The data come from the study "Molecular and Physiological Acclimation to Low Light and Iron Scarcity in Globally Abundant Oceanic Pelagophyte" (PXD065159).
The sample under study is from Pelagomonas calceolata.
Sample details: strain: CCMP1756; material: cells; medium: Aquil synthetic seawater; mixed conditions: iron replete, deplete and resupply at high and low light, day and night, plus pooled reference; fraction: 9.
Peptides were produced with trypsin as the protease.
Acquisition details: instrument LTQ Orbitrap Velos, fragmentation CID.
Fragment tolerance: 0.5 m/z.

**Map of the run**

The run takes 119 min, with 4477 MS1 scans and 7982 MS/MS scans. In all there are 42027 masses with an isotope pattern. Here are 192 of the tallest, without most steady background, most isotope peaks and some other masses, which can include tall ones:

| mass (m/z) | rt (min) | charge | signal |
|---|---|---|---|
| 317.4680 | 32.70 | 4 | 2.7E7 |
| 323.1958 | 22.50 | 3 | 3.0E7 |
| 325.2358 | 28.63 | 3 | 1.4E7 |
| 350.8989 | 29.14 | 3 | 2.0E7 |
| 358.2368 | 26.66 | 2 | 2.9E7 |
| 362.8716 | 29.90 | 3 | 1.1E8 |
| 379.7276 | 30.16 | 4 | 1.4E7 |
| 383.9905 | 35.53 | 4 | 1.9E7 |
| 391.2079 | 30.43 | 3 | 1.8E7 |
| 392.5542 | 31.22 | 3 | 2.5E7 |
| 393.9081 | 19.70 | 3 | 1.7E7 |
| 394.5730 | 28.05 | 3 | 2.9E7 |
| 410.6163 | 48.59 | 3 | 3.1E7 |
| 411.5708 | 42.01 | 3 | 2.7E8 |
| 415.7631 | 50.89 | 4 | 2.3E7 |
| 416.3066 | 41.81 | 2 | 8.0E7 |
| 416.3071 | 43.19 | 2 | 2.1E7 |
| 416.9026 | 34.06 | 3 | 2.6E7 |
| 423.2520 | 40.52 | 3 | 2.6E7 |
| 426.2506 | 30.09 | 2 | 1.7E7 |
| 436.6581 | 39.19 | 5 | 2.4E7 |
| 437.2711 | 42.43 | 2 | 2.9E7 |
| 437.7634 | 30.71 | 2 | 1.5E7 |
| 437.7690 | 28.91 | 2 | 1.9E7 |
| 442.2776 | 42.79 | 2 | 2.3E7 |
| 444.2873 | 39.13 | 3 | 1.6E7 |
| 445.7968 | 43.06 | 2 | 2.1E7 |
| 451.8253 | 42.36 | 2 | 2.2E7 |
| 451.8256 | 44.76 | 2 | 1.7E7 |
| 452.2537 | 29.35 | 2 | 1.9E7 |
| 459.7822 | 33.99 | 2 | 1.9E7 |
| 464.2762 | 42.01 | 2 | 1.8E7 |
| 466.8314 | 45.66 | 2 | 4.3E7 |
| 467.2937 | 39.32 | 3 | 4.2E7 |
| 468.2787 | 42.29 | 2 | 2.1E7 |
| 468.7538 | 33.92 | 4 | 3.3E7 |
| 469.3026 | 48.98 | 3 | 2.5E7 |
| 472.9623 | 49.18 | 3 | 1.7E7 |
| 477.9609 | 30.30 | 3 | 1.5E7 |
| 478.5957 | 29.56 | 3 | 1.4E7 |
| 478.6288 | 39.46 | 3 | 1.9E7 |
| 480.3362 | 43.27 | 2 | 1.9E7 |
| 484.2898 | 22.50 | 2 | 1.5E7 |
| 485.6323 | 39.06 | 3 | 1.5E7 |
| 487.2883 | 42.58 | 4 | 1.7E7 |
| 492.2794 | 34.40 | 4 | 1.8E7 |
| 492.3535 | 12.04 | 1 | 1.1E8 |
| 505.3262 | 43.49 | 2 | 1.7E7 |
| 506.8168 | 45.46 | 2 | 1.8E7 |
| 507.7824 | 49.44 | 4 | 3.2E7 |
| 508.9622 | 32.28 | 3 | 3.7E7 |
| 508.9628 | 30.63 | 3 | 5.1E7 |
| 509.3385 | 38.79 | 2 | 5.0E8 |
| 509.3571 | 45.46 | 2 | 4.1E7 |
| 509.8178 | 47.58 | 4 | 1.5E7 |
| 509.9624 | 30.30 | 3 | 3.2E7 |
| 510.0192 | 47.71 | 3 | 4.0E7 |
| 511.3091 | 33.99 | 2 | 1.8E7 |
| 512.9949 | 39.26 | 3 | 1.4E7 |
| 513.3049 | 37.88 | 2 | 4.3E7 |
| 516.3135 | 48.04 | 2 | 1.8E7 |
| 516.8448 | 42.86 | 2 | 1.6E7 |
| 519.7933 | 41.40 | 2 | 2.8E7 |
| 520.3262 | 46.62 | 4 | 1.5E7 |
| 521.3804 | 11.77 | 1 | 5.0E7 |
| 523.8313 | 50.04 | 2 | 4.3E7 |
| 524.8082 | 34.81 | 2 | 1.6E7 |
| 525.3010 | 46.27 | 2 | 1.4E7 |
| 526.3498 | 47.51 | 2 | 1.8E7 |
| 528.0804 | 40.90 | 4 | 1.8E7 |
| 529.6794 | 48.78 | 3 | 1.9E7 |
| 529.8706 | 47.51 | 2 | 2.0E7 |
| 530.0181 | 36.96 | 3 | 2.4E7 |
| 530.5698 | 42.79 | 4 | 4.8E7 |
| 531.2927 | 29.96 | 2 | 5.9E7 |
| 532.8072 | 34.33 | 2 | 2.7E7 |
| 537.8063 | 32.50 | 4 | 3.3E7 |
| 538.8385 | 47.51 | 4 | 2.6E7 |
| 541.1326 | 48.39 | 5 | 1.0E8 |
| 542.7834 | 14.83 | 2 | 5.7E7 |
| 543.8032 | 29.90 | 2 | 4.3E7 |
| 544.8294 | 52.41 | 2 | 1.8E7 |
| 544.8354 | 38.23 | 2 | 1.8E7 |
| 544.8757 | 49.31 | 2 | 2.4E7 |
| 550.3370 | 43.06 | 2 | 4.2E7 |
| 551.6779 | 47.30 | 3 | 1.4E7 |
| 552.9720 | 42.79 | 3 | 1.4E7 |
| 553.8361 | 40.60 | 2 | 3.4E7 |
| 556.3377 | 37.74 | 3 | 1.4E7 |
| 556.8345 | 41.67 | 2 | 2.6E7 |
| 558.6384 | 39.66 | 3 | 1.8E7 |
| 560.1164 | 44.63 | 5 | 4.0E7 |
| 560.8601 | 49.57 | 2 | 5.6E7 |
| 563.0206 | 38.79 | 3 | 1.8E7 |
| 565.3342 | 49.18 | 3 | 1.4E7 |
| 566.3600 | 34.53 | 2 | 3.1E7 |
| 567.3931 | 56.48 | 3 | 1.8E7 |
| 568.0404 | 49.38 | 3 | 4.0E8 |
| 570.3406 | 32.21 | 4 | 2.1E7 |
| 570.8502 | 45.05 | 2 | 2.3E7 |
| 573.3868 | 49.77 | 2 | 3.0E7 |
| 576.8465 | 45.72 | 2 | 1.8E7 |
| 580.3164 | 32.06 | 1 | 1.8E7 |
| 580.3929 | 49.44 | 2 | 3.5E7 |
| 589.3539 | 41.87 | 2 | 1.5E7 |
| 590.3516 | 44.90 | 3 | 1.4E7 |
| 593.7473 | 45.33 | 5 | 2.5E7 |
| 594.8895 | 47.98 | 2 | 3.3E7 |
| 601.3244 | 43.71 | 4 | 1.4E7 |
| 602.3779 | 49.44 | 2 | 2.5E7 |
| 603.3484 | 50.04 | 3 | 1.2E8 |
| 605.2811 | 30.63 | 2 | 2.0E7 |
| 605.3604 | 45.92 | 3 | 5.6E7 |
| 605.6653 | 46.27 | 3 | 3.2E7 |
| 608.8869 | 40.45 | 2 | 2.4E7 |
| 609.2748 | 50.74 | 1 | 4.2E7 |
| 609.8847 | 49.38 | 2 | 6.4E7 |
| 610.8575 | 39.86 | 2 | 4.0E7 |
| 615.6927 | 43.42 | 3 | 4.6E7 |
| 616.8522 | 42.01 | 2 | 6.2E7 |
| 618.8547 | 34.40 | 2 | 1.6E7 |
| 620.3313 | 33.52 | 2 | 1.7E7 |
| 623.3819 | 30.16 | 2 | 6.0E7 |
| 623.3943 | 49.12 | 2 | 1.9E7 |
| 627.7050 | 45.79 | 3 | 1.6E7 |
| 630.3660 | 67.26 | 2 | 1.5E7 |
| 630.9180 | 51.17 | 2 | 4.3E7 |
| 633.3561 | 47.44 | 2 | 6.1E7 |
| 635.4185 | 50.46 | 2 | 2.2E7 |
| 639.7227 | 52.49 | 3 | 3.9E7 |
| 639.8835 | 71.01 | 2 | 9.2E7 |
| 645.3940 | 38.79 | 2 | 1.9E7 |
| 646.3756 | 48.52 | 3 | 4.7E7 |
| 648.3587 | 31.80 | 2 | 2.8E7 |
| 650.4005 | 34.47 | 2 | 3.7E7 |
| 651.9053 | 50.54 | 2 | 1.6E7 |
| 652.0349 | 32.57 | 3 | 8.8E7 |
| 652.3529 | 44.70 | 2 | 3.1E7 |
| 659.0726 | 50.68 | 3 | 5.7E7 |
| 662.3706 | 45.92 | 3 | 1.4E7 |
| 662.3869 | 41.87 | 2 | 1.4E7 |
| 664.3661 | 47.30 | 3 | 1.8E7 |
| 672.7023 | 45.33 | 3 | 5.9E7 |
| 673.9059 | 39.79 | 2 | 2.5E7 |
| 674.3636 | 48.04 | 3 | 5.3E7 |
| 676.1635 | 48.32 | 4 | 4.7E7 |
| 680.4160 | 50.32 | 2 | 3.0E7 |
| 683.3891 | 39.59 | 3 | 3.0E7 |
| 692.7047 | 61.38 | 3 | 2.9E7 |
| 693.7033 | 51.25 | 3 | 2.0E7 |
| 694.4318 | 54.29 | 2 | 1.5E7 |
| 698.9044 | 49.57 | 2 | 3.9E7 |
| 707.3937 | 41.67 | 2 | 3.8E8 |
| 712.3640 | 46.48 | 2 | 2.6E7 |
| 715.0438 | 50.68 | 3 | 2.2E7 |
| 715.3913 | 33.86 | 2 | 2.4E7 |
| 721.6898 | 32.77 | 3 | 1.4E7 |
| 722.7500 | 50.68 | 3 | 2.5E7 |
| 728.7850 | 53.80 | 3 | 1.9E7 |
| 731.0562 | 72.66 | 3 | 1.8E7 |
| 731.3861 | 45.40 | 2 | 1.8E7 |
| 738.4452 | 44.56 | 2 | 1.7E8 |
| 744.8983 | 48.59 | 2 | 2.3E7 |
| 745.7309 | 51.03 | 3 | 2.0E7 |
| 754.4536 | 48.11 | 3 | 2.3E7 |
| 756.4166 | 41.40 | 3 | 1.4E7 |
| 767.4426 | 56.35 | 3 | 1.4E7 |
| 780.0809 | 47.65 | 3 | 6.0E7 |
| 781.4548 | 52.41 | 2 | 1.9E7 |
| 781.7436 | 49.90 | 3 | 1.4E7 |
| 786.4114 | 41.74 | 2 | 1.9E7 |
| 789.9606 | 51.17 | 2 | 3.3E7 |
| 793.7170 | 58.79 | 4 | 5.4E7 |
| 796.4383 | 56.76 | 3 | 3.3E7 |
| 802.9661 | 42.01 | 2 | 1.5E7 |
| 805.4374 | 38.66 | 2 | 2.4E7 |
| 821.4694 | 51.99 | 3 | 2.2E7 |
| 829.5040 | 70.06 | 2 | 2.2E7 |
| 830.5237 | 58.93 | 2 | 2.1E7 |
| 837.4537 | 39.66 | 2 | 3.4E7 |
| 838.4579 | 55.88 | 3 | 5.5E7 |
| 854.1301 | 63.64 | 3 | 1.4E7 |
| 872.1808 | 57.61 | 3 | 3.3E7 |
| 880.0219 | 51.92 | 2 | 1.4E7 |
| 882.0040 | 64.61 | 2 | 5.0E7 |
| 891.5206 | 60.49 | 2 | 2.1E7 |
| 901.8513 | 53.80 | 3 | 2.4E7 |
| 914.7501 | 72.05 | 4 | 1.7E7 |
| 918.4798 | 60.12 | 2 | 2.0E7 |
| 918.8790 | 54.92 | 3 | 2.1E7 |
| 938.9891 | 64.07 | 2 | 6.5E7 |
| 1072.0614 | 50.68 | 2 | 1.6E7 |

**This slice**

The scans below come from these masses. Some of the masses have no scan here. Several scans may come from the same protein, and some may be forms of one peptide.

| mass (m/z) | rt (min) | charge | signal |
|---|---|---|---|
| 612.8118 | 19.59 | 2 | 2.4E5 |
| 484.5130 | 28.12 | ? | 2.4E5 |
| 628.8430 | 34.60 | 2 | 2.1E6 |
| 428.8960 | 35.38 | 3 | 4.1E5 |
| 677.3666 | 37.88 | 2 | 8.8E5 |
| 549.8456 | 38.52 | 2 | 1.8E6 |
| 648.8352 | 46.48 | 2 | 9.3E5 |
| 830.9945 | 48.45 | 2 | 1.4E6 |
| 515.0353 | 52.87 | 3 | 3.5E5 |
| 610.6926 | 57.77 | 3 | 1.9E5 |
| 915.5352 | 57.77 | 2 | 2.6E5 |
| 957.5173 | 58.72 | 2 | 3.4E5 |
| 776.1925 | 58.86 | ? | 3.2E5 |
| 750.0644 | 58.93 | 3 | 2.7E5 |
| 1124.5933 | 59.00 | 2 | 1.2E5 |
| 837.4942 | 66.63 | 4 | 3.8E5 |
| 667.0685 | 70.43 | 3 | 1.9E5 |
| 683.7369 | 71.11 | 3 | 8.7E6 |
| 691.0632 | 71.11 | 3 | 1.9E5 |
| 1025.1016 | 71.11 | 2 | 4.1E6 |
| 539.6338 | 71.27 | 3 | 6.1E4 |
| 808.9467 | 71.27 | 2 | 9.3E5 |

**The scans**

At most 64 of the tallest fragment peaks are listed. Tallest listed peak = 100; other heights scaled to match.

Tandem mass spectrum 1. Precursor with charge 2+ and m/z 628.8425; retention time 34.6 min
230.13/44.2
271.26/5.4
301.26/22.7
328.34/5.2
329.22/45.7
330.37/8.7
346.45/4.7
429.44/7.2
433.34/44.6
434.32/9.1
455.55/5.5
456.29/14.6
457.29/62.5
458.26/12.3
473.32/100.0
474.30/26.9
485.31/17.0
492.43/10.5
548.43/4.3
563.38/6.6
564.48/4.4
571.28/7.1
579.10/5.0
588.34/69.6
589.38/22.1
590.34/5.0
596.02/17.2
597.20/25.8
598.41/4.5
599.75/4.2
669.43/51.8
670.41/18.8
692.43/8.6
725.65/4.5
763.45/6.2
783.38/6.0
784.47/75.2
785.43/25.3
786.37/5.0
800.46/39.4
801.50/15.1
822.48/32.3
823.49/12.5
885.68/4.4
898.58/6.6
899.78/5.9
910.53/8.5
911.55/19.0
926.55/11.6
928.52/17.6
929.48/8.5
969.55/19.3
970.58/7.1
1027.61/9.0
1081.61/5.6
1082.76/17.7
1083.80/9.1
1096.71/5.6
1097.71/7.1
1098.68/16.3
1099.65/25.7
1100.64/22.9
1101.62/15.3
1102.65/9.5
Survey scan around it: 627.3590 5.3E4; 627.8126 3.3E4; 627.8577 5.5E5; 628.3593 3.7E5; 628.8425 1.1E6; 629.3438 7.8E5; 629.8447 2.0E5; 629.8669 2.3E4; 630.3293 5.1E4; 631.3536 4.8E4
Potential peptides:
* [+229.1629]-VQPDDNALR: 0.99
Source protein: Signal recognition particle subunit SRP72 (PCAL00307_LOCUS12808, A0A7S3ZXQ6)
Matched peaks: 473.32 [y4] | 588.34 [y5] | 800.46 [y7] | 928.52 [y8] | 329.22 [b1] | 457.29 [b2] | 669.43 [b4] | 784.47 [b5] | 898.58 [b6] | 969.55 [b7] | 1082.76 [b8] | 271.26 [y2-NH3] | 571.28 [y5-NH3] | 783.38 [y7-NH3] | 910.53 [y8-H2O] | 911.55 [y8-NH3] | 301.26 [a1] | 429.44 [a2] | 458.26 [b2 13C] | 474.30 [y4 13C] | 589.38 [y5 13C] | 670.41 [b4 13C] | 785.43 [b5 13C] | 801.50 [y7 13C] | 929.48 [y8 13C] | 970.58 [b7 13C] | 1083.80 [b8 13C]

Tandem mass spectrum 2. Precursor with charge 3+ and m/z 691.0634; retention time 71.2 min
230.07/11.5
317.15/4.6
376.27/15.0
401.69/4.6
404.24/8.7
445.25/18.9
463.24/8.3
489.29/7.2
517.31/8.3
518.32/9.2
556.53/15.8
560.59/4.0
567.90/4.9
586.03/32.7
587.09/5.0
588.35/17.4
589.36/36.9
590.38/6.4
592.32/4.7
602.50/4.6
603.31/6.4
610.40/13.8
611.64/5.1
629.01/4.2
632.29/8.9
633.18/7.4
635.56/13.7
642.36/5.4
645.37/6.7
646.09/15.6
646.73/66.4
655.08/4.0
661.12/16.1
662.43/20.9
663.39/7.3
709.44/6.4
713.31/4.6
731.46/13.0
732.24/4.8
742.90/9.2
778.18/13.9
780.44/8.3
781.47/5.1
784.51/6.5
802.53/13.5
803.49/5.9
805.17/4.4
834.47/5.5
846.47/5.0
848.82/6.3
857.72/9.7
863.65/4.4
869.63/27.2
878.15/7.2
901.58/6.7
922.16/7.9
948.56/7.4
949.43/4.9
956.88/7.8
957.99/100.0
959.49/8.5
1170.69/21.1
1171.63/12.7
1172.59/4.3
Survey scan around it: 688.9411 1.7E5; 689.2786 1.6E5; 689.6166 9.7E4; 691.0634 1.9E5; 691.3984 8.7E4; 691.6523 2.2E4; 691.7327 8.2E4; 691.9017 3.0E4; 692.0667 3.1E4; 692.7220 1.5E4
Potential peptides:
* [+229.1629]-SSIATLVPAAEAVFSK[+229.1629] plus a sodium ion in place of a proton (+21.982 Da), site not determined: 0.90
Source protein: Uncharacterized protein (PCAL00307_LOCUS6637, A0A7S4E5T7)
Matched peaks: 376.27 [y1] | 463.24 [y2] | 610.40 [y3] | 709.44 [y4] | 780.44 [y5] | 1170.69 [y9] | 586.03 [y9^2] | 635.56 [y10^2] | 742.90 [y12^2] | 778.18 [y13^2] | 834.47 [y14^2] | 878.15 [y15^2] | 317.15 [b1] | 404.24 [b2] | 517.31 [b3] | 588.35 [b4] | 802.53 [b6] | 901.58 [b7] | 646.73 [b11^2] | 731.46 [b13^2] | 805.17 [b14^2] | 445.25 [y2-H2O] | 592.32 [y3-H2O] | 784.51 [b6-H2O] | 489.29 [a3] | 781.47 [y5 13C] | 803.49 [b6 13C] | 1171.63 [y9 13C]

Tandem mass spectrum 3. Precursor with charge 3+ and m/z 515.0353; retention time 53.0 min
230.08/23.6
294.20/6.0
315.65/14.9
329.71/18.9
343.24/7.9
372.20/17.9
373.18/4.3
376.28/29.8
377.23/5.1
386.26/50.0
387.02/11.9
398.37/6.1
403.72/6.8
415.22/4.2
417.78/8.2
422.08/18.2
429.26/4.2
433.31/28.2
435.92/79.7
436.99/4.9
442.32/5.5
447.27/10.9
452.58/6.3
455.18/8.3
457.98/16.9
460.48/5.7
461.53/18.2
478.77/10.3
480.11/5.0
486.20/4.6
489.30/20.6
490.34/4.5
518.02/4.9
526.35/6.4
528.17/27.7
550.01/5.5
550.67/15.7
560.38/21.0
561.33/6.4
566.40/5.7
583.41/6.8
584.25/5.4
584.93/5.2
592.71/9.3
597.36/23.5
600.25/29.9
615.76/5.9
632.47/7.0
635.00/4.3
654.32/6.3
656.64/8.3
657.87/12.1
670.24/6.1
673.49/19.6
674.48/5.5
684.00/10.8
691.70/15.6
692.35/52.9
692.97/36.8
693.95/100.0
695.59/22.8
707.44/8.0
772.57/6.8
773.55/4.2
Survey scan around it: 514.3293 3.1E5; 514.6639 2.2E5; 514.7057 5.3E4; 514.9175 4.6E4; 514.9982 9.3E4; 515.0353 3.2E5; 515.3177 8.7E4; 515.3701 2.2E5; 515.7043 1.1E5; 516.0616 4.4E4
Potential peptides:
* [+229.1629]-K[+229.1629]ALVLALK[+229.1629]: 0.99
Source protein: Acetyl-CoA carboxylase (PCAL00307_LOCUS13138, A0A7S4E9A5)
Matched peaks: 376.28 [y1] | 489.30 [y2] | 560.38 [y3] | 673.49 [y4] | 772.57 [y5] | 478.77 [y7^2] | 329.71 [b2^2] | 386.26 [b3^2] | 435.92 [b4^2] | 528.17 [b6^2] | 377.23 [y1 13C] | 490.34 [y2 13C] | 561.33 [y3 13C] | 674.48 [y4 13C] | 773.55 [y5 13C]

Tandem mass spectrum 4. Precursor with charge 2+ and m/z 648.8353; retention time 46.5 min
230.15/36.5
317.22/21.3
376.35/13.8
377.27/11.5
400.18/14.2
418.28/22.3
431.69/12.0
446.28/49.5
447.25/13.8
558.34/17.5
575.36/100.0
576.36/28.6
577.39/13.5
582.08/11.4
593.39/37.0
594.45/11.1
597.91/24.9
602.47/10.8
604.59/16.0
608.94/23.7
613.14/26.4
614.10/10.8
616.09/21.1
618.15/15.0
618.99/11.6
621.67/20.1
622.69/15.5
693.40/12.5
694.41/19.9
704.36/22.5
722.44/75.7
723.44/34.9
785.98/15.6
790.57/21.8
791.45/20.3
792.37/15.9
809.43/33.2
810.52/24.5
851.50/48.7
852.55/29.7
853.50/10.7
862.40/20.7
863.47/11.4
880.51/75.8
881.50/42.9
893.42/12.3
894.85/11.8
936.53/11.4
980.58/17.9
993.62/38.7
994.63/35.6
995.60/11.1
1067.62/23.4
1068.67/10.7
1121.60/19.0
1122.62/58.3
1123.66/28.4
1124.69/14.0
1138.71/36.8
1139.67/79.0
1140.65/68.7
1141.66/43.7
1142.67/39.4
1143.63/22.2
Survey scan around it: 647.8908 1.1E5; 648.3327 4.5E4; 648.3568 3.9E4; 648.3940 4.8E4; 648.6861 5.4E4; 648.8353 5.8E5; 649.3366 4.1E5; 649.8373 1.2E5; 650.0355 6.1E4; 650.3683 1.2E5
Potential peptides:
* [+229.1629]-SEFESALER: 0.99
Source protein: Acetyl-CoA carboxylase (PCAL00307_LOCUS13138, A0A7S4E9A5)
Matched peaks: 575.36 [y5] | 851.50 [y7] | 980.58 [y8] | 317.22 [b1] | 446.28 [b2] | 593.39 [b3] | 722.44 [b4] | 809.43 [b5] | 880.51 [b6] | 993.62 [b7] | 1122.62 [b8] | 558.34 [y5-NH3] | 862.40 [b6-H2O] | 418.28 [a2] | 694.41 [a4] | 704.36 [y6 or b4-H2O] | 447.25 [b2 13C] | 576.36 [y5 13C] | 594.45 [b3 13C] | 723.44 [b4 13C] | 852.55 [y7 13C] | 863.47 [b6-H2O 13C] | 881.50 [b6 13C] | 1123.66 [b8 13C]

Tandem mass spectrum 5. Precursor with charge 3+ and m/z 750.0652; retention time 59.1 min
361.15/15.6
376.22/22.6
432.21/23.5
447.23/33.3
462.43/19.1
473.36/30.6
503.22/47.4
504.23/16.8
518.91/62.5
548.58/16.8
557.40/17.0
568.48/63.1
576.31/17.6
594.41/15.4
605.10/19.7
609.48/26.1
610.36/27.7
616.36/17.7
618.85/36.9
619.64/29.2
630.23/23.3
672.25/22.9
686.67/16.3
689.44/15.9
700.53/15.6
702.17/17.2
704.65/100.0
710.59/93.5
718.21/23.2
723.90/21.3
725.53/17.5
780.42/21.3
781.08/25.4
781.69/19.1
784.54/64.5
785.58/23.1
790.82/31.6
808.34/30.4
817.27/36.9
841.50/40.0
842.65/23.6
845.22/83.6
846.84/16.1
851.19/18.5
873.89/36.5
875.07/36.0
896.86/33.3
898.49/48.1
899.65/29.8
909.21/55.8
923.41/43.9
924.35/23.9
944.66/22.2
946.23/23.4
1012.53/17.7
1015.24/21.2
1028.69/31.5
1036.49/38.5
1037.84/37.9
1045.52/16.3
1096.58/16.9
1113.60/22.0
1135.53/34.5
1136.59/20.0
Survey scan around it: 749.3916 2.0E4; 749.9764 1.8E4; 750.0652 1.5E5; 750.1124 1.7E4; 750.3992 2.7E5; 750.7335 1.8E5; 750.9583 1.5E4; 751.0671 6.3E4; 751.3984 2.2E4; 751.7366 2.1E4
Potential peptides:
* [+229.1629]-TGDASFDLVTNGGPALAASVR: 0.99
Source protein: Acetyl-CoA carboxylase (PCAL00307_LOCUS13138, A0A7S4E9A5)
Matched peaks: 361.15 [y3] | 432.21 [y4] | 616.36 [y6] | 784.54 [y8] | 841.50 [y9] | 898.49 [y10] | 1012.53 [y11] | 1113.60 [y12] | 557.40 [y12^2] | 808.34 [b6] | 923.41 [b7] | 1036.49 [b8] | 1135.53 [b9] | 618.85 [b10^2] | 704.65 [b12^2] | 781.69 [b14^2] | 817.27 [b15^2] | 909.21 [b17^2] | 944.66 [b18^2] | 1037.84 [b20^2] | 1096.58 [y12-NH3] | 723.90 [b13-H2O^2] | 1028.69 [b20-H2O^2] | 780.42 [a6] | 503.22 [y5 or b3] | 873.89 [y18^2 or b16^2] | 785.58 [y8 13C] | 842.65 [y9 13C] | 899.65 [y10 13C] | 924.35 [b7 13C] | 1136.59 [b9 13C]

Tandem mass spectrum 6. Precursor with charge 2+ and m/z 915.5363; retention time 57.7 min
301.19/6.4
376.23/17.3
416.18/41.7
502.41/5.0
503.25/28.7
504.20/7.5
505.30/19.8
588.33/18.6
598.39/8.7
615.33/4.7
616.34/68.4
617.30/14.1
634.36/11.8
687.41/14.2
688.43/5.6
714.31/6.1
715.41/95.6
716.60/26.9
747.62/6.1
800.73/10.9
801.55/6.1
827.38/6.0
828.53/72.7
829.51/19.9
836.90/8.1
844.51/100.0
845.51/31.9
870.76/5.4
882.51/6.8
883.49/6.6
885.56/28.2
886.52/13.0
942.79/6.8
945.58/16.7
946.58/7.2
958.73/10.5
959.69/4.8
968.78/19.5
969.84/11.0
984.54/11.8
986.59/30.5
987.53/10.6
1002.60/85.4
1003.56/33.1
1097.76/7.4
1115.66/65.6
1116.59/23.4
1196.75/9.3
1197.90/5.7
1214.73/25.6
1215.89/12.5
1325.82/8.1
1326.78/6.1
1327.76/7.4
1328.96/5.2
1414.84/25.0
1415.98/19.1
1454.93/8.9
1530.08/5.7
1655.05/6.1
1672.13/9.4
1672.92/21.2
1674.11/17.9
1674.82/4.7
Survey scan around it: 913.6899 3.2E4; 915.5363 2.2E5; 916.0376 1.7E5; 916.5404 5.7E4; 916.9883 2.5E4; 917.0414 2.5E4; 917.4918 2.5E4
Potential peptides:
* [+229.1629]-ADSLVLGTPLEEK[+229.1629]: 0.99
Source protein: Uncharacterized protein (PCAL00307_LOCUS6637, A0A7S4E5T7)
Matched peaks: 376.23 [y1] | 505.30 [y2] | 634.36 [y3] | 747.62 [y4] | 844.51 [y5] | 945.58 [y6] | 1002.60 [y7] | 1115.66 [y8] | 1214.73 [y9] | 1327.76 [y10] | 1414.84 [y11] | 301.19 [b1] | 416.18 [b2] | 503.25 [b3] | 616.34 [b4] | 715.41 [b5] | 828.53 [b6] | 885.56 [b7] | 986.59 [b8] | 1196.75 [b10] | 1325.82 [b11] | 1454.93 [b12] | 827.38 [y5-NH3] | 984.54 [y7-H2O] | 1097.76 [y8-H2O] | 598.39 [b4-H2O] | 588.33 [a4] | 687.41 [a5] | 504.20 [b3 13C] | 716.60 [b5 13C] | 829.51 [b6 13C] | 845.51 [y5 13C] | 886.52 [b7 13C] | 946.58 [y6 13C] | 987.53 [b8 13C] | 1003.56 [y7 13C] | 1116.59 [y8 13C] | 1197.90 [b10 13C] | 1215.89 [y9 13C] | 1326.78 [b11 13C] | 1328.96 [y10 13C] | 1415.98 [y11 13C]

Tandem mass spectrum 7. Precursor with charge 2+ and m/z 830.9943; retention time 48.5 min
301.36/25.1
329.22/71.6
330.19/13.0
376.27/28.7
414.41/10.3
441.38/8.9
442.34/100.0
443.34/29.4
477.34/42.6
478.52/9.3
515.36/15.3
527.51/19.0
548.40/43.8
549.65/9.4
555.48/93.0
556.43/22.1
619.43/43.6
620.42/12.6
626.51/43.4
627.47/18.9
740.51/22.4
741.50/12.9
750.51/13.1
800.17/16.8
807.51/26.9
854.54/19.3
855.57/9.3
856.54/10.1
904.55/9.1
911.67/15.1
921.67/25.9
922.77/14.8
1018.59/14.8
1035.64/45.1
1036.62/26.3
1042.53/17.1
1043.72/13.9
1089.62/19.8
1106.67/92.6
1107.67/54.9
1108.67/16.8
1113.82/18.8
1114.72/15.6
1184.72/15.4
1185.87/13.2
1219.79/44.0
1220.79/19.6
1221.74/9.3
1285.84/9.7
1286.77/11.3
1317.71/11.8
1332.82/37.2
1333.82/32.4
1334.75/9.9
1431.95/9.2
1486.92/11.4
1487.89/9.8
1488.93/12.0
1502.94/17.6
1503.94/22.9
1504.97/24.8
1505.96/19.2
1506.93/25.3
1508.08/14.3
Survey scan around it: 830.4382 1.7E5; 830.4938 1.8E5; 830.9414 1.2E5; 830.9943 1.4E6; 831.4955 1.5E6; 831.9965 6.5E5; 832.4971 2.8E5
Potential peptides:
* [+229.1629]-VLIANNGMAATK[+229.1629]: 0.99
Source protein: Acetyl-CoA carboxylase (PCAL00307_LOCUS13138, A0A7S4E9A5)
Matched peaks: 376.27 [y1] | 477.34 [y2] | 548.40 [y3] | 619.43 [y4] | 750.51 [y5] | 807.51 [y6] | 921.67 [y7] | 1035.64 [y8] | 1106.67 [y9] | 1219.79 [y10] | 1332.82 [y11] | 329.22 [b1] | 442.34 [b2] | 555.48 [b3] | 626.51 [b4] | 740.51 [b5] | 854.54 [b6] | 911.67 [b7] | 1042.53 [b8] | 1113.82 [b9] | 1184.72 [b10] | 1285.84 [b11] | 904.55 [y7-NH3] | 1018.59 [y8-NH3] | 1089.62 [y9-NH3] | 301.36 [a1] | 414.41 [a2] | 527.51 [a3] | 443.34 [b2 13C] | 478.52 [y2 13C] | 556.43 [b3 13C] | 620.42 [y4 13C] | 627.47 [b4 13C] | 741.50 [b5 13C] | 855.57 [b6 13C] | 922.77 [y7 13C] | 1036.62 [y8 13C] | 1043.72 [b8 13C] | 1107.67 [y9 13C] | 1114.72 [b9 13C] | 1185.87 [b10 13C] | 1220.79 [y10 13C] | 1333.82 [y11 13C]

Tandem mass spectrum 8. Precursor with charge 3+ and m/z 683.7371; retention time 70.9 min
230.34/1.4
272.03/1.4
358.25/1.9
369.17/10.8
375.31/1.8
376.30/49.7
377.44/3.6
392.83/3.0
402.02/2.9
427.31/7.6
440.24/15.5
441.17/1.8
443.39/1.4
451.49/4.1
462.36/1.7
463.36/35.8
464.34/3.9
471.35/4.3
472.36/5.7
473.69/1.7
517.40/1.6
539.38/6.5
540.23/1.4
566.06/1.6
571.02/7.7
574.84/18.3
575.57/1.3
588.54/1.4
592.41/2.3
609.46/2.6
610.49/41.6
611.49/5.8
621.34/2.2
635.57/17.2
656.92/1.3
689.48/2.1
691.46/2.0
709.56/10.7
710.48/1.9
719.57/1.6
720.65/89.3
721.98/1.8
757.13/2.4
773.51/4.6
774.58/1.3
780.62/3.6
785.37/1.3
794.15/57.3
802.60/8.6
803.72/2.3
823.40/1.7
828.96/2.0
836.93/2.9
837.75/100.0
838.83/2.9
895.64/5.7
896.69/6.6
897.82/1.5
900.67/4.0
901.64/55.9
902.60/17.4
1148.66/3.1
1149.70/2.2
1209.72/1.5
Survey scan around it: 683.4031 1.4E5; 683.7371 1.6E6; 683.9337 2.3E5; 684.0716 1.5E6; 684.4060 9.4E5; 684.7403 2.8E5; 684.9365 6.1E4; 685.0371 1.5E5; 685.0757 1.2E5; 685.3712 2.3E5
Relative to scan 2, this peptide measures about 21.98 Da lighter. The peaks in common include scan 2's b6, b7, y2, y3, y4 and y5. Moved by the same mass, divided by the ion's charge: scan 2's b11^2 to 635.57, b13^2 to 720.65, b14^2 to 794.15, y9 to 1148.66, y9^2 to 574.84.
Potential peptides:
* [+229.1629]-SSIATLVPAAEAVFSK[+229.1629]: 0.99
Source protein: Uncharacterized protein (PCAL00307_LOCUS6637, A0A7S4E5T7)
Matched peaks: 463.36 [y2] | 610.49 [y3] | 709.56 [y4] | 780.62 [y5] | 1148.66 [y9] | 574.84 [y9^2] | 689.48 [b5] | 802.60 [b6] | 901.64 [b7] | 571.02 [b10^2] | 635.57 [b11^2] | 720.65 [b13^2] | 794.15 [b14^2] | 837.75 [b15^2] | 592.41 [y3-H2O] | 376.30 [y1 or a2] | 464.34 [y2 13C] | 611.49 [y3 13C] | 710.48 [y4 13C] | 803.72 [b6 13C] | 902.60 [b7 13C] | 1149.70 [y9 13C]

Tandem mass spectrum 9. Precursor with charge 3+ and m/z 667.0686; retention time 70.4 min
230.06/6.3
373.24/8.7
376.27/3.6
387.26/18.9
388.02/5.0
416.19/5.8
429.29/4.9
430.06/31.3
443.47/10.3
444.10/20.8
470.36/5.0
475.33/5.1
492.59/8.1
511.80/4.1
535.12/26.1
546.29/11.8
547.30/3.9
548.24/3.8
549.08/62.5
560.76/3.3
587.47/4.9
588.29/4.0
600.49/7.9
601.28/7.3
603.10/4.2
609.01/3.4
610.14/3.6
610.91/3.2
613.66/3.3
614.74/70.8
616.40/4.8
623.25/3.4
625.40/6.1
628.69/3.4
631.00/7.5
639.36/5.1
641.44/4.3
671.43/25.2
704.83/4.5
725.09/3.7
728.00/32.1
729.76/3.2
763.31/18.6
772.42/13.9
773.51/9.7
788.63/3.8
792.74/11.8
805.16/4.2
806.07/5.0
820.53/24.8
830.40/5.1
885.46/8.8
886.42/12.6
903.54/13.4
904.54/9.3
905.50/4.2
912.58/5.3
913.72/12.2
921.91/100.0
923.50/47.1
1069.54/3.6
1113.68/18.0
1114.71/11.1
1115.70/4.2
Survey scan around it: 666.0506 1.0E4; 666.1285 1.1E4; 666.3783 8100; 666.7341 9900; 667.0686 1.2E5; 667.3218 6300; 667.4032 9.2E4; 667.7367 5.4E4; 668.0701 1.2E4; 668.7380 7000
Potential peptides:
* [+229.1629]-GEK[+229.1629]LPLMILANWR: 0.99
Source protein: Acetyl-CoA carboxylase (PCAL00307_LOCUS13138, A0A7S4E9A5)
Matched peaks: 475.33 [y3] | 546.29 [y4] | 772.42 [y6] | 903.54 [y7] | 1113.68 [y9] | 792.74 [y11^2] | 416.19 [b2] | 444.10 [b4^2] | 492.59 [b5^2] | 549.08 [b6^2] | 614.74 [b7^2] | 763.31 [b10^2] | 641.44 [y5-H2O] | 547.30 [y4 13C] | 904.54 [y7 13C] | 1114.71 [y9 13C]

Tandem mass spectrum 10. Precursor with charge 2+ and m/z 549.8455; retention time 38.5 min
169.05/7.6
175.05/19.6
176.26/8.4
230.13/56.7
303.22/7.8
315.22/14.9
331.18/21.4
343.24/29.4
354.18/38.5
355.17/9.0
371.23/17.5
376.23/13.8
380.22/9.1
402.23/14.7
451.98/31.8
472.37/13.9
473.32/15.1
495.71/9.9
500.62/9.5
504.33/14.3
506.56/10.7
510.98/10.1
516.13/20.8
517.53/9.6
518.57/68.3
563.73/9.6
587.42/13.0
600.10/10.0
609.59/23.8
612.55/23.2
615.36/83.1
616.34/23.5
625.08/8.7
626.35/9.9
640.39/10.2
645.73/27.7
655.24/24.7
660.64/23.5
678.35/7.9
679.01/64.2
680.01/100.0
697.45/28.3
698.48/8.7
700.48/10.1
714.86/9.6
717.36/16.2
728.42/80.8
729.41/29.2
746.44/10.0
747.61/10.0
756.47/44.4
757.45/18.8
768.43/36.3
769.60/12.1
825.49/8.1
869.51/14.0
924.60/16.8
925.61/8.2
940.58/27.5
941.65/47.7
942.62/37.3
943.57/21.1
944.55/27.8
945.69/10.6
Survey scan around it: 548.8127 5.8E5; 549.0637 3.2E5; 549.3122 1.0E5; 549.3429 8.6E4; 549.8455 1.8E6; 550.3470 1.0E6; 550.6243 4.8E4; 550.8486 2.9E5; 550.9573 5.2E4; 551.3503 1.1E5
Potential peptides:
* [+229.1629]-TAGGVIPVR: 0.99
Source protein: Acetyl-CoA carboxylase (PCAL00307_LOCUS13138, A0A7S4E9A5)
Matched peaks: 175.05 [y1] | 371.23 [y3] | 640.39 [y6] | 697.45 [y7] | 768.43 [y8] | 331.18 [b1] | 402.23 [b2] | 615.36 [b5] | 728.42 [b6] | 825.49 [b7] | 924.60 [b8] | 354.18 [y3-NH3] | 303.22 [a1] | 355.17 [y3-NH3 13C] | 616.34 [b5 13C] | 698.48 [y7 13C] | 729.41 [b6 13C] | 769.60 [y8 13C] | 925.61 [b8 13C]

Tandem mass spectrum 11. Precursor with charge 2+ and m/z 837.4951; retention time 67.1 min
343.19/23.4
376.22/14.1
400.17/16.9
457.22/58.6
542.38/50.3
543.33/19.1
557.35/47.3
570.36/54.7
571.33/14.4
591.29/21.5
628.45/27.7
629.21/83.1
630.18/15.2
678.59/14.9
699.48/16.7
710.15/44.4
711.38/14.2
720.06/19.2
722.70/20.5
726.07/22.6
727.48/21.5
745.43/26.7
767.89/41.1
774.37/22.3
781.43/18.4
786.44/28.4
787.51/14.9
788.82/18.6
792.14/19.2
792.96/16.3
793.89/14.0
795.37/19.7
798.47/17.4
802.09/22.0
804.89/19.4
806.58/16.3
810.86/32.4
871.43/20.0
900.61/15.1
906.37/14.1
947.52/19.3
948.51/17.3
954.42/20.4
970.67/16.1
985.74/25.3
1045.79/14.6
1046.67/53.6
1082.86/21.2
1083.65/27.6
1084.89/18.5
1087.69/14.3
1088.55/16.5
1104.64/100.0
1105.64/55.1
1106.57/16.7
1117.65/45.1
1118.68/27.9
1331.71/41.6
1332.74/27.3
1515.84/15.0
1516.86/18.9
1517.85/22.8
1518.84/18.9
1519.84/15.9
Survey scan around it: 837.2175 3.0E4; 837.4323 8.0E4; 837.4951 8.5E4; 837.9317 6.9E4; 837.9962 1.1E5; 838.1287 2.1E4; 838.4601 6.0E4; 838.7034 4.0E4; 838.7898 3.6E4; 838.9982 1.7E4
Potential peptides:
* [+229.1629]-LGGIPFGVISVETR: 0.70
Source protein: Acetyl-CoA carboxylase (PCAL00307_LOCUS13138, A0A7S4E9A5), if the peptide is right
Matched peaks: 591.29 [y5] | 1104.64 [y10] | 1331.71 [y13] | 343.19 [b1] | 400.17 [b2] | 457.22 [b3] | 570.36 [b4] | 871.43 [b7] | 970.67 [b8] | 1083.65 [b9] | 542.38 [a4] | 786.44 [a6 or y7-NH3] | 571.33 [b4 13C] | 1105.64 [y10 13C] | 1332.74 [y13 13C]

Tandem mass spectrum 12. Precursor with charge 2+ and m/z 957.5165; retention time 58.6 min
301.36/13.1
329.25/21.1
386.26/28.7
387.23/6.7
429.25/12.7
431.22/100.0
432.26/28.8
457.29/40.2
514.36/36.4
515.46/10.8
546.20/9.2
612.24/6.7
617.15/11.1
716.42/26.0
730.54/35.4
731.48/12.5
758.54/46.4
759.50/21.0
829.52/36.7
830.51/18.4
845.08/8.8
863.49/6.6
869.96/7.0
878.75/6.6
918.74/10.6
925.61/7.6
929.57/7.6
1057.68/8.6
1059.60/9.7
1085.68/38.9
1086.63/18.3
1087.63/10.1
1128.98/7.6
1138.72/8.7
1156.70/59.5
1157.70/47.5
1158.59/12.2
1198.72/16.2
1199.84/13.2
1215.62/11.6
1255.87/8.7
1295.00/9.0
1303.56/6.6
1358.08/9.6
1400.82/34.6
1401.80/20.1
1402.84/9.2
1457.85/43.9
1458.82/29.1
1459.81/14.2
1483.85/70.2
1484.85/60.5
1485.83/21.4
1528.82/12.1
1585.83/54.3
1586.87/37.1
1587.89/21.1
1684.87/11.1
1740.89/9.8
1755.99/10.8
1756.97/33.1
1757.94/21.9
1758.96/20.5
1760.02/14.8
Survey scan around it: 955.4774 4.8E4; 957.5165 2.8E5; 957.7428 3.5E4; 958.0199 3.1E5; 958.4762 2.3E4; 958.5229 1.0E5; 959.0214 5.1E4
Potential peptides:
* [+229.1629]-VGAGPFPTELGLDAGAGR: 0.99
Source protein: Adenylosuccinate synthetase (PECAL_5P10200, A0A8J2SPK4)
Matched peaks: 431.22 [y5] | 546.20 [y6] | 716.42 [y8] | 829.52 [y9] | 1059.60 [y11] | 1156.70 [y12] | 1303.56 [y13] | 1400.82 [y14] | 1457.85 [y15] | 1528.82 [y16] | 1585.83 [y17] | 329.25 [b1] | 386.26 [b2] | 457.29 [b3] | 514.36 [b4] | 758.54 [b6] | 1085.68 [b9] | 1198.72 [b10] | 1255.87 [b11] | 1483.85 [b13] | 1138.72 [y12-H2O] | 301.36 [a1] | 429.25 [a3] | 730.54 [a6] | 1057.68 [a9] | 387.23 [b2 13C] | 432.26 [y5 13C] | 515.46 [b4 13C] | 759.50 [b6 13C] | 830.51 [y9 13C] | 1086.63 [b9 13C] | 1157.70 [y12 13C] | 1199.84 [b10 13C] | 1401.80 [y14 13C] | 1458.82 [y15 13C] | 1484.85 [b13 13C] | 1586.87 [y17 13C]

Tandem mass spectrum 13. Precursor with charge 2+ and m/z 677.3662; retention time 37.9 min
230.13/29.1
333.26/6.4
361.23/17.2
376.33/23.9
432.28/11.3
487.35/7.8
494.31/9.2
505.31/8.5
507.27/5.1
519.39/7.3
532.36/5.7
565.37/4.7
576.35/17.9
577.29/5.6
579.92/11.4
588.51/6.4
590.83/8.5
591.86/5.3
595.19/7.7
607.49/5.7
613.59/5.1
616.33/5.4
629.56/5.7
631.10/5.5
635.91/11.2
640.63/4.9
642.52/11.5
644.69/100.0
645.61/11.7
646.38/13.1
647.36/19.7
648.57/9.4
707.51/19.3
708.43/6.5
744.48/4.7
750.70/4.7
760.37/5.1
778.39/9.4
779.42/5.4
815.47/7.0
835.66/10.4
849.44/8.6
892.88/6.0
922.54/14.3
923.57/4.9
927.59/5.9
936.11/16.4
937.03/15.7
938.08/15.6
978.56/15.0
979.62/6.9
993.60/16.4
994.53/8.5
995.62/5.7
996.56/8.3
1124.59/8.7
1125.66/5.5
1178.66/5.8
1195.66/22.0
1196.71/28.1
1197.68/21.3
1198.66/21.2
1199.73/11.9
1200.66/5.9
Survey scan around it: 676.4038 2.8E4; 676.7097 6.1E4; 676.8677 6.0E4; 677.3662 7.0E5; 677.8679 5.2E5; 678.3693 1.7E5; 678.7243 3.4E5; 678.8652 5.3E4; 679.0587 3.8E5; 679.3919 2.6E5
Potential peptides:
* [+229.1629]-MASQMAEK[+229.1629]: 0.99
Source protein: ENTH domain-containing protein (PECAL_5P10570, A0A8J2X5P4)
Matched peaks: 376.33 [y1] | 505.31 [y2] | 576.35 [y3] | 707.51 [y4] | 922.54 [y6] | 993.60 [y7] | 361.23 [b1] | 432.28 [b2] | 519.39 [b3] | 647.36 [b4] | 778.39 [b5] | 849.44 [b6] | 978.56 [b7] | 487.35 [y2-H2O] | 760.37 [b5-H2O] | 333.26 [a1] | 577.29 [y3 13C] | 708.43 [y4 13C] | 779.42 [b5 13C] | 923.57 [y6 13C] | 979.62 [b7 13C] | 994.53 [y7 13C]

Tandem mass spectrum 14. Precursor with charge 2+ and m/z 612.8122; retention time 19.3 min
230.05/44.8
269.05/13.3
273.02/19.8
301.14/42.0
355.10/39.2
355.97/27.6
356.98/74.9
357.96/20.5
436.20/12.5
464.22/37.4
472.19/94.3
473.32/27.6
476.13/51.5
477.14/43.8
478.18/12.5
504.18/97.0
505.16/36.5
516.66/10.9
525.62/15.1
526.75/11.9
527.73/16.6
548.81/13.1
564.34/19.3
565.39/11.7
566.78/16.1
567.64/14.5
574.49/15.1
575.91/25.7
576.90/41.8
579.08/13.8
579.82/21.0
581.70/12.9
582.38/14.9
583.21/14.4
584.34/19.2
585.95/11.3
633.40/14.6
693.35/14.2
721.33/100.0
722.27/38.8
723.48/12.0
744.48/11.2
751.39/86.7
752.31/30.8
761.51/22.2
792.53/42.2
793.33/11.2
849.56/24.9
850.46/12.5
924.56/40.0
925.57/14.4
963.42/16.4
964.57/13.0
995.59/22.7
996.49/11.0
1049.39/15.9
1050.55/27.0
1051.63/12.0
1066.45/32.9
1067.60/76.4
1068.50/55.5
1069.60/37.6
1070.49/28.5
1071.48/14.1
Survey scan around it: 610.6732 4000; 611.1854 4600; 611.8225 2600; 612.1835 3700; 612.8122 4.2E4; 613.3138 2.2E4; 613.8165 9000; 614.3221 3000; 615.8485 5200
Potential peptides:
* [+229.1629]-AYQEAGNSR: 0.99
Source protein: PCI domain-containing protein (PCAL00307_LOCUS18941, A0A7S4ECH3)
Matched peaks: 504.18 [y5] | 633.40 [y6] | 924.56 [y8] | 301.14 [b1] | 464.22 [b2] | 721.33 [b4] | 963.42 [b7] | 1050.55 [b8] | 436.20 [a2] | 564.34 [a3] | 693.35 [a4] | 505.16 [y5 13C] | 722.27 [b4 13C] | 925.57 [y8 13C] | 1051.63 [b8 13C]

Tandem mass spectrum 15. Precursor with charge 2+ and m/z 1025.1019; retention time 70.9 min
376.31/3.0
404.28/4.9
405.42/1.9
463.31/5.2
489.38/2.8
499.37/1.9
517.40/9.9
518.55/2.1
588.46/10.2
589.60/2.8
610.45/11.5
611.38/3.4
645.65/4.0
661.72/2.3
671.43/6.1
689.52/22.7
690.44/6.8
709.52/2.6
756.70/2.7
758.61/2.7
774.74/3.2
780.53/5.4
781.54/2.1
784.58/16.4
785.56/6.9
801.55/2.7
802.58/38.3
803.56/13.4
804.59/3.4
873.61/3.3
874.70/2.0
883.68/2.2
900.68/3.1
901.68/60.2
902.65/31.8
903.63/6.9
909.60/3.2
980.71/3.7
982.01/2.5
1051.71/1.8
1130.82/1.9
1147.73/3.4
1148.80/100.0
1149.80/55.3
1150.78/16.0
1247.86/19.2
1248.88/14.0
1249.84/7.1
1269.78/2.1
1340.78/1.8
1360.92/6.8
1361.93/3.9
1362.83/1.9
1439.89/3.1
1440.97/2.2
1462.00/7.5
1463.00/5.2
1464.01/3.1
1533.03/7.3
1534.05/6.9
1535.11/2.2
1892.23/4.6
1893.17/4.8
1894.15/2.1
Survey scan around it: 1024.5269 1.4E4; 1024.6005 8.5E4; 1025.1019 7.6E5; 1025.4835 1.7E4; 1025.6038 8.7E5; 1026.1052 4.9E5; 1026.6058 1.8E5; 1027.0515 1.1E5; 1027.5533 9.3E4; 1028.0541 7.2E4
Same neutral mass as scan 8, in a different charge state and at about the same time. The peaks in common include that scan's b5, b6, b7, y2, y3, y4, y5 and y9.
Potential peptides:
* [+229.1629]-SSIATLVPAAEAVFSK[+229.1629]: 0.99
Source protein: Uncharacterized protein (PCAL00307_LOCUS6637, A0A7S4E5T7)
Matched peaks: 463.31 [y2] | 610.45 [y3] | 709.52 [y4] | 780.53 [y5] | 909.60 [y6] | 1148.80 [y9] | 1247.86 [y10] | 1360.92 [y11] | 1462.00 [y12] | 1533.03 [y13] | 404.28 [b2] | 517.40 [b3] | 588.46 [b4] | 689.52 [b5] | 802.58 [b6] | 901.68 [b7] | 1269.78 [b11] | 1340.78 [b12] | 1439.89 [b13] | 1130.82 [y9-H2O] | 499.37 [b3-H2O] | 671.43 [b5-H2O] | 784.58 [b6-H2O] | 883.68 [b7-H2O] | 489.38 [a3] | 774.74 [a6] | 873.61 [a7] | 405.42 [b2 13C] | 518.55 [b3 13C] | 589.60 [b4 13C] | 611.38 [y3 13C] | 690.44 [b5 13C] | 781.54 [y5 13C] | 803.56 [b6 13C] | 902.65 [b7 13C] | 1149.80 [y9 13C] | 1248.88 [y10 13C] | 1361.93 [y11 13C] | 1440.97 [b13 13C] | 1463.00 [y12 13C] | 1534.05 [y13 13C]

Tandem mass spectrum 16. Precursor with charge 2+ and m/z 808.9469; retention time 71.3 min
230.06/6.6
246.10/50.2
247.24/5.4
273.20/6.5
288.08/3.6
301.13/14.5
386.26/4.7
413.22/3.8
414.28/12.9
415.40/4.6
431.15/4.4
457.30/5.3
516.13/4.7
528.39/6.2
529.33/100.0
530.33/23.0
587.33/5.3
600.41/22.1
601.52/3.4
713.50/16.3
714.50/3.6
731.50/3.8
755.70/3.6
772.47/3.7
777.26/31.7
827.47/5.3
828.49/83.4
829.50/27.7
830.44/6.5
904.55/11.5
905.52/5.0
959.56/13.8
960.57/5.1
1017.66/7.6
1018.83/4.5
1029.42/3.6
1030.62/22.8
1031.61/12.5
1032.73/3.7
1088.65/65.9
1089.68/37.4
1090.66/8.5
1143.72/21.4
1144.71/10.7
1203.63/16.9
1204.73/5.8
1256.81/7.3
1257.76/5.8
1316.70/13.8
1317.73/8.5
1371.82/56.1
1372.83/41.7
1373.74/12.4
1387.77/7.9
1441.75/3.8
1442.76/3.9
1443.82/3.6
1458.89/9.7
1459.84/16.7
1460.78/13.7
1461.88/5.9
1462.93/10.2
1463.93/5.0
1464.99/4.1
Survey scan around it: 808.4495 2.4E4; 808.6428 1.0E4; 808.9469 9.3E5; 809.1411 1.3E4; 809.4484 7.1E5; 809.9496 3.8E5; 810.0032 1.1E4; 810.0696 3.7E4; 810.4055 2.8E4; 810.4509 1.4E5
Potential peptides:
* [+229.1629]-ALDALDMALLDAR: 0.99
Source protein: Acetyl-CoA carboxylase (PCAL00307_LOCUS13138, A0A7S4E9A5)
Matched peaks: 246.10 [y2] | 587.33 [y5] | 904.55 [y8] | 1017.66 [y9] | 1088.65 [y10] | 1203.63 [y11] | 1316.70 [y12] | 301.13 [b1] | 414.28 [b2] | 529.33 [b3] | 600.41 [b4] | 713.50 [b5] | 828.49 [b6] | 959.56 [b7] | 1030.62 [b8] | 1143.72 [b9] | 1256.81 [b10] | 1371.82 [b11] | 1442.76 [b12] | 457.30 [y4-NH3] | 772.47 [y7-NH3] | 273.20 [a1] | 415.40 [b2 13C] | 530.33 [b3 13C] | 601.52 [b4 13C] | 714.50 [b5 13C] | 829.50 [b6 13C] | 905.52 [y8 13C] | 960.57 [b7 13C] | 1018.83 [y9 13C] | 1031.61 [b8 13C] | 1089.68 [y10 13C] | 1144.71 [b9 13C] | 1204.73 [y11 13C] | 1257.76 [b10 13C] | 1317.73 [y12 13C] | 1372.83 [b11 13C] | 1443.82 [b12 13C]

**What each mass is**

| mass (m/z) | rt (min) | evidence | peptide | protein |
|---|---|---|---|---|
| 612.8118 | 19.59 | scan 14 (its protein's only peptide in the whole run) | [+229.1629]-AYQEAGNSR | PCI domain-containing protein (A0A7S4ECH3) (rests on one peptide) |
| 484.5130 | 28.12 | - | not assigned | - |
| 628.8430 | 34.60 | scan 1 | [+229.1629]-VQPDDNALR | Signal recognition particle subunit SRP72 (A0A7S3ZXQ6) |
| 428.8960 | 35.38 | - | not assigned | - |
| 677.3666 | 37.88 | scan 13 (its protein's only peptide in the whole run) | [+229.1629]-MASQMAEK[+229.1629] | ENTH domain-containing protein (A0A8J2X5P4) (rests on one peptide) |
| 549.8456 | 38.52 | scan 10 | [+229.1629]-TAGGVIPVR | Acetyl-CoA carboxylase (A0A7S4E9A5) |
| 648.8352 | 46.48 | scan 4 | [+229.1629]-SEFESALER | Acetyl-CoA carboxylase (A0A7S4E9A5) |
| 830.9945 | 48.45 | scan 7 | [+229.1629]-VLIANNGMAATK[+229.1629] | Acetyl-CoA carboxylase (A0A7S4E9A5) |
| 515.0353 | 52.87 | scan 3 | [+229.1629]-K[+229.1629]ALVLALK[+229.1629] | Acetyl-CoA carboxylase (A0A7S4E9A5) |
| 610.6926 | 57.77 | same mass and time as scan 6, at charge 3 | [+229.1629]-ADSLVLGTPLEEK[+229.1629] | Uncharacterized protein (A0A7S4E5T7) |
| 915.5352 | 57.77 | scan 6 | [+229.1629]-ADSLVLGTPLEEK[+229.1629] | Uncharacterized protein (A0A7S4E5T7) |
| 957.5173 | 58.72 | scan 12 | [+229.1629]-VGAGPFPTELGLDAGAGR | Adenylosuccinate synthetase (A0A8J2SPK4) |
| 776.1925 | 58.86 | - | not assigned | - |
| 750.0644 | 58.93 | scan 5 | [+229.1629]-TGDASFDLVTNGGPALAASVR | Acetyl-CoA carboxylase (A0A7S4E9A5) |
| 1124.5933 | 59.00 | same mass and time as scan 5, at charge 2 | [+229.1629]-TGDASFDLVTNGGPALAASVR | Acetyl-CoA carboxylase (A0A7S4E9A5) |
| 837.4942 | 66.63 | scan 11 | [+229.1629]-LGGIPFGVISVETR (uncertain) | Acetyl-CoA carboxylase (A0A7S4E9A5), if the peptide is right |
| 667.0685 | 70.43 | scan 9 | [+229.1629]-GEK[+229.1629]LPLMILANWR | Acetyl-CoA carboxylase (A0A7S4E9A5) |
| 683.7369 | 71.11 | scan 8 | [+229.1629]-SSIATLVPAAEAVFSK[+229.1629] | Uncharacterized protein (A0A7S4E5T7) |
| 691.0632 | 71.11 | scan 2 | [+229.1629]-SSIATLVPAAEAVFSK[+229.1629] and a sodium ion in place of a proton (+21.982 Da), position not fixed by the fragments | Uncharacterized protein (A0A7S4E5T7) |
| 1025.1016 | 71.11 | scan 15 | [+229.1629]-SSIATLVPAAEAVFSK[+229.1629] | Uncharacterized protein (A0A7S4E5T7) |
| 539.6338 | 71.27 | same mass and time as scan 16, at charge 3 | [+229.1629]-ALDALDMALLDAR | Acetyl-CoA carboxylase (A0A7S4E9A5) |
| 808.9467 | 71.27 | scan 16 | [+229.1629]-ALDALDMALLDAR | Acetyl-CoA carboxylase (A0A7S4E9A5) |

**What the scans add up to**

- Scans 2, 6, 8 and 15: 2 peptides of Uncharacterized protein (PCAL00307_LOCUS6637, A0A7S4E5T7). These scans cover residues 82-94 and 264-279 of its 306 residues.
- Scans 3, 4, 5, 7, 9, 10 and 16: 7 peptides of Acetyl-CoA carboxylase (PCAL00307_LOCUS13138, A0A7S4E9A5). These scans cover residues 81-92, 542-549, 619-627, 659-679, 1345-1357, 1417-1425 and 1930-1942 of its 2193 residues. Scan 11 may belong here too.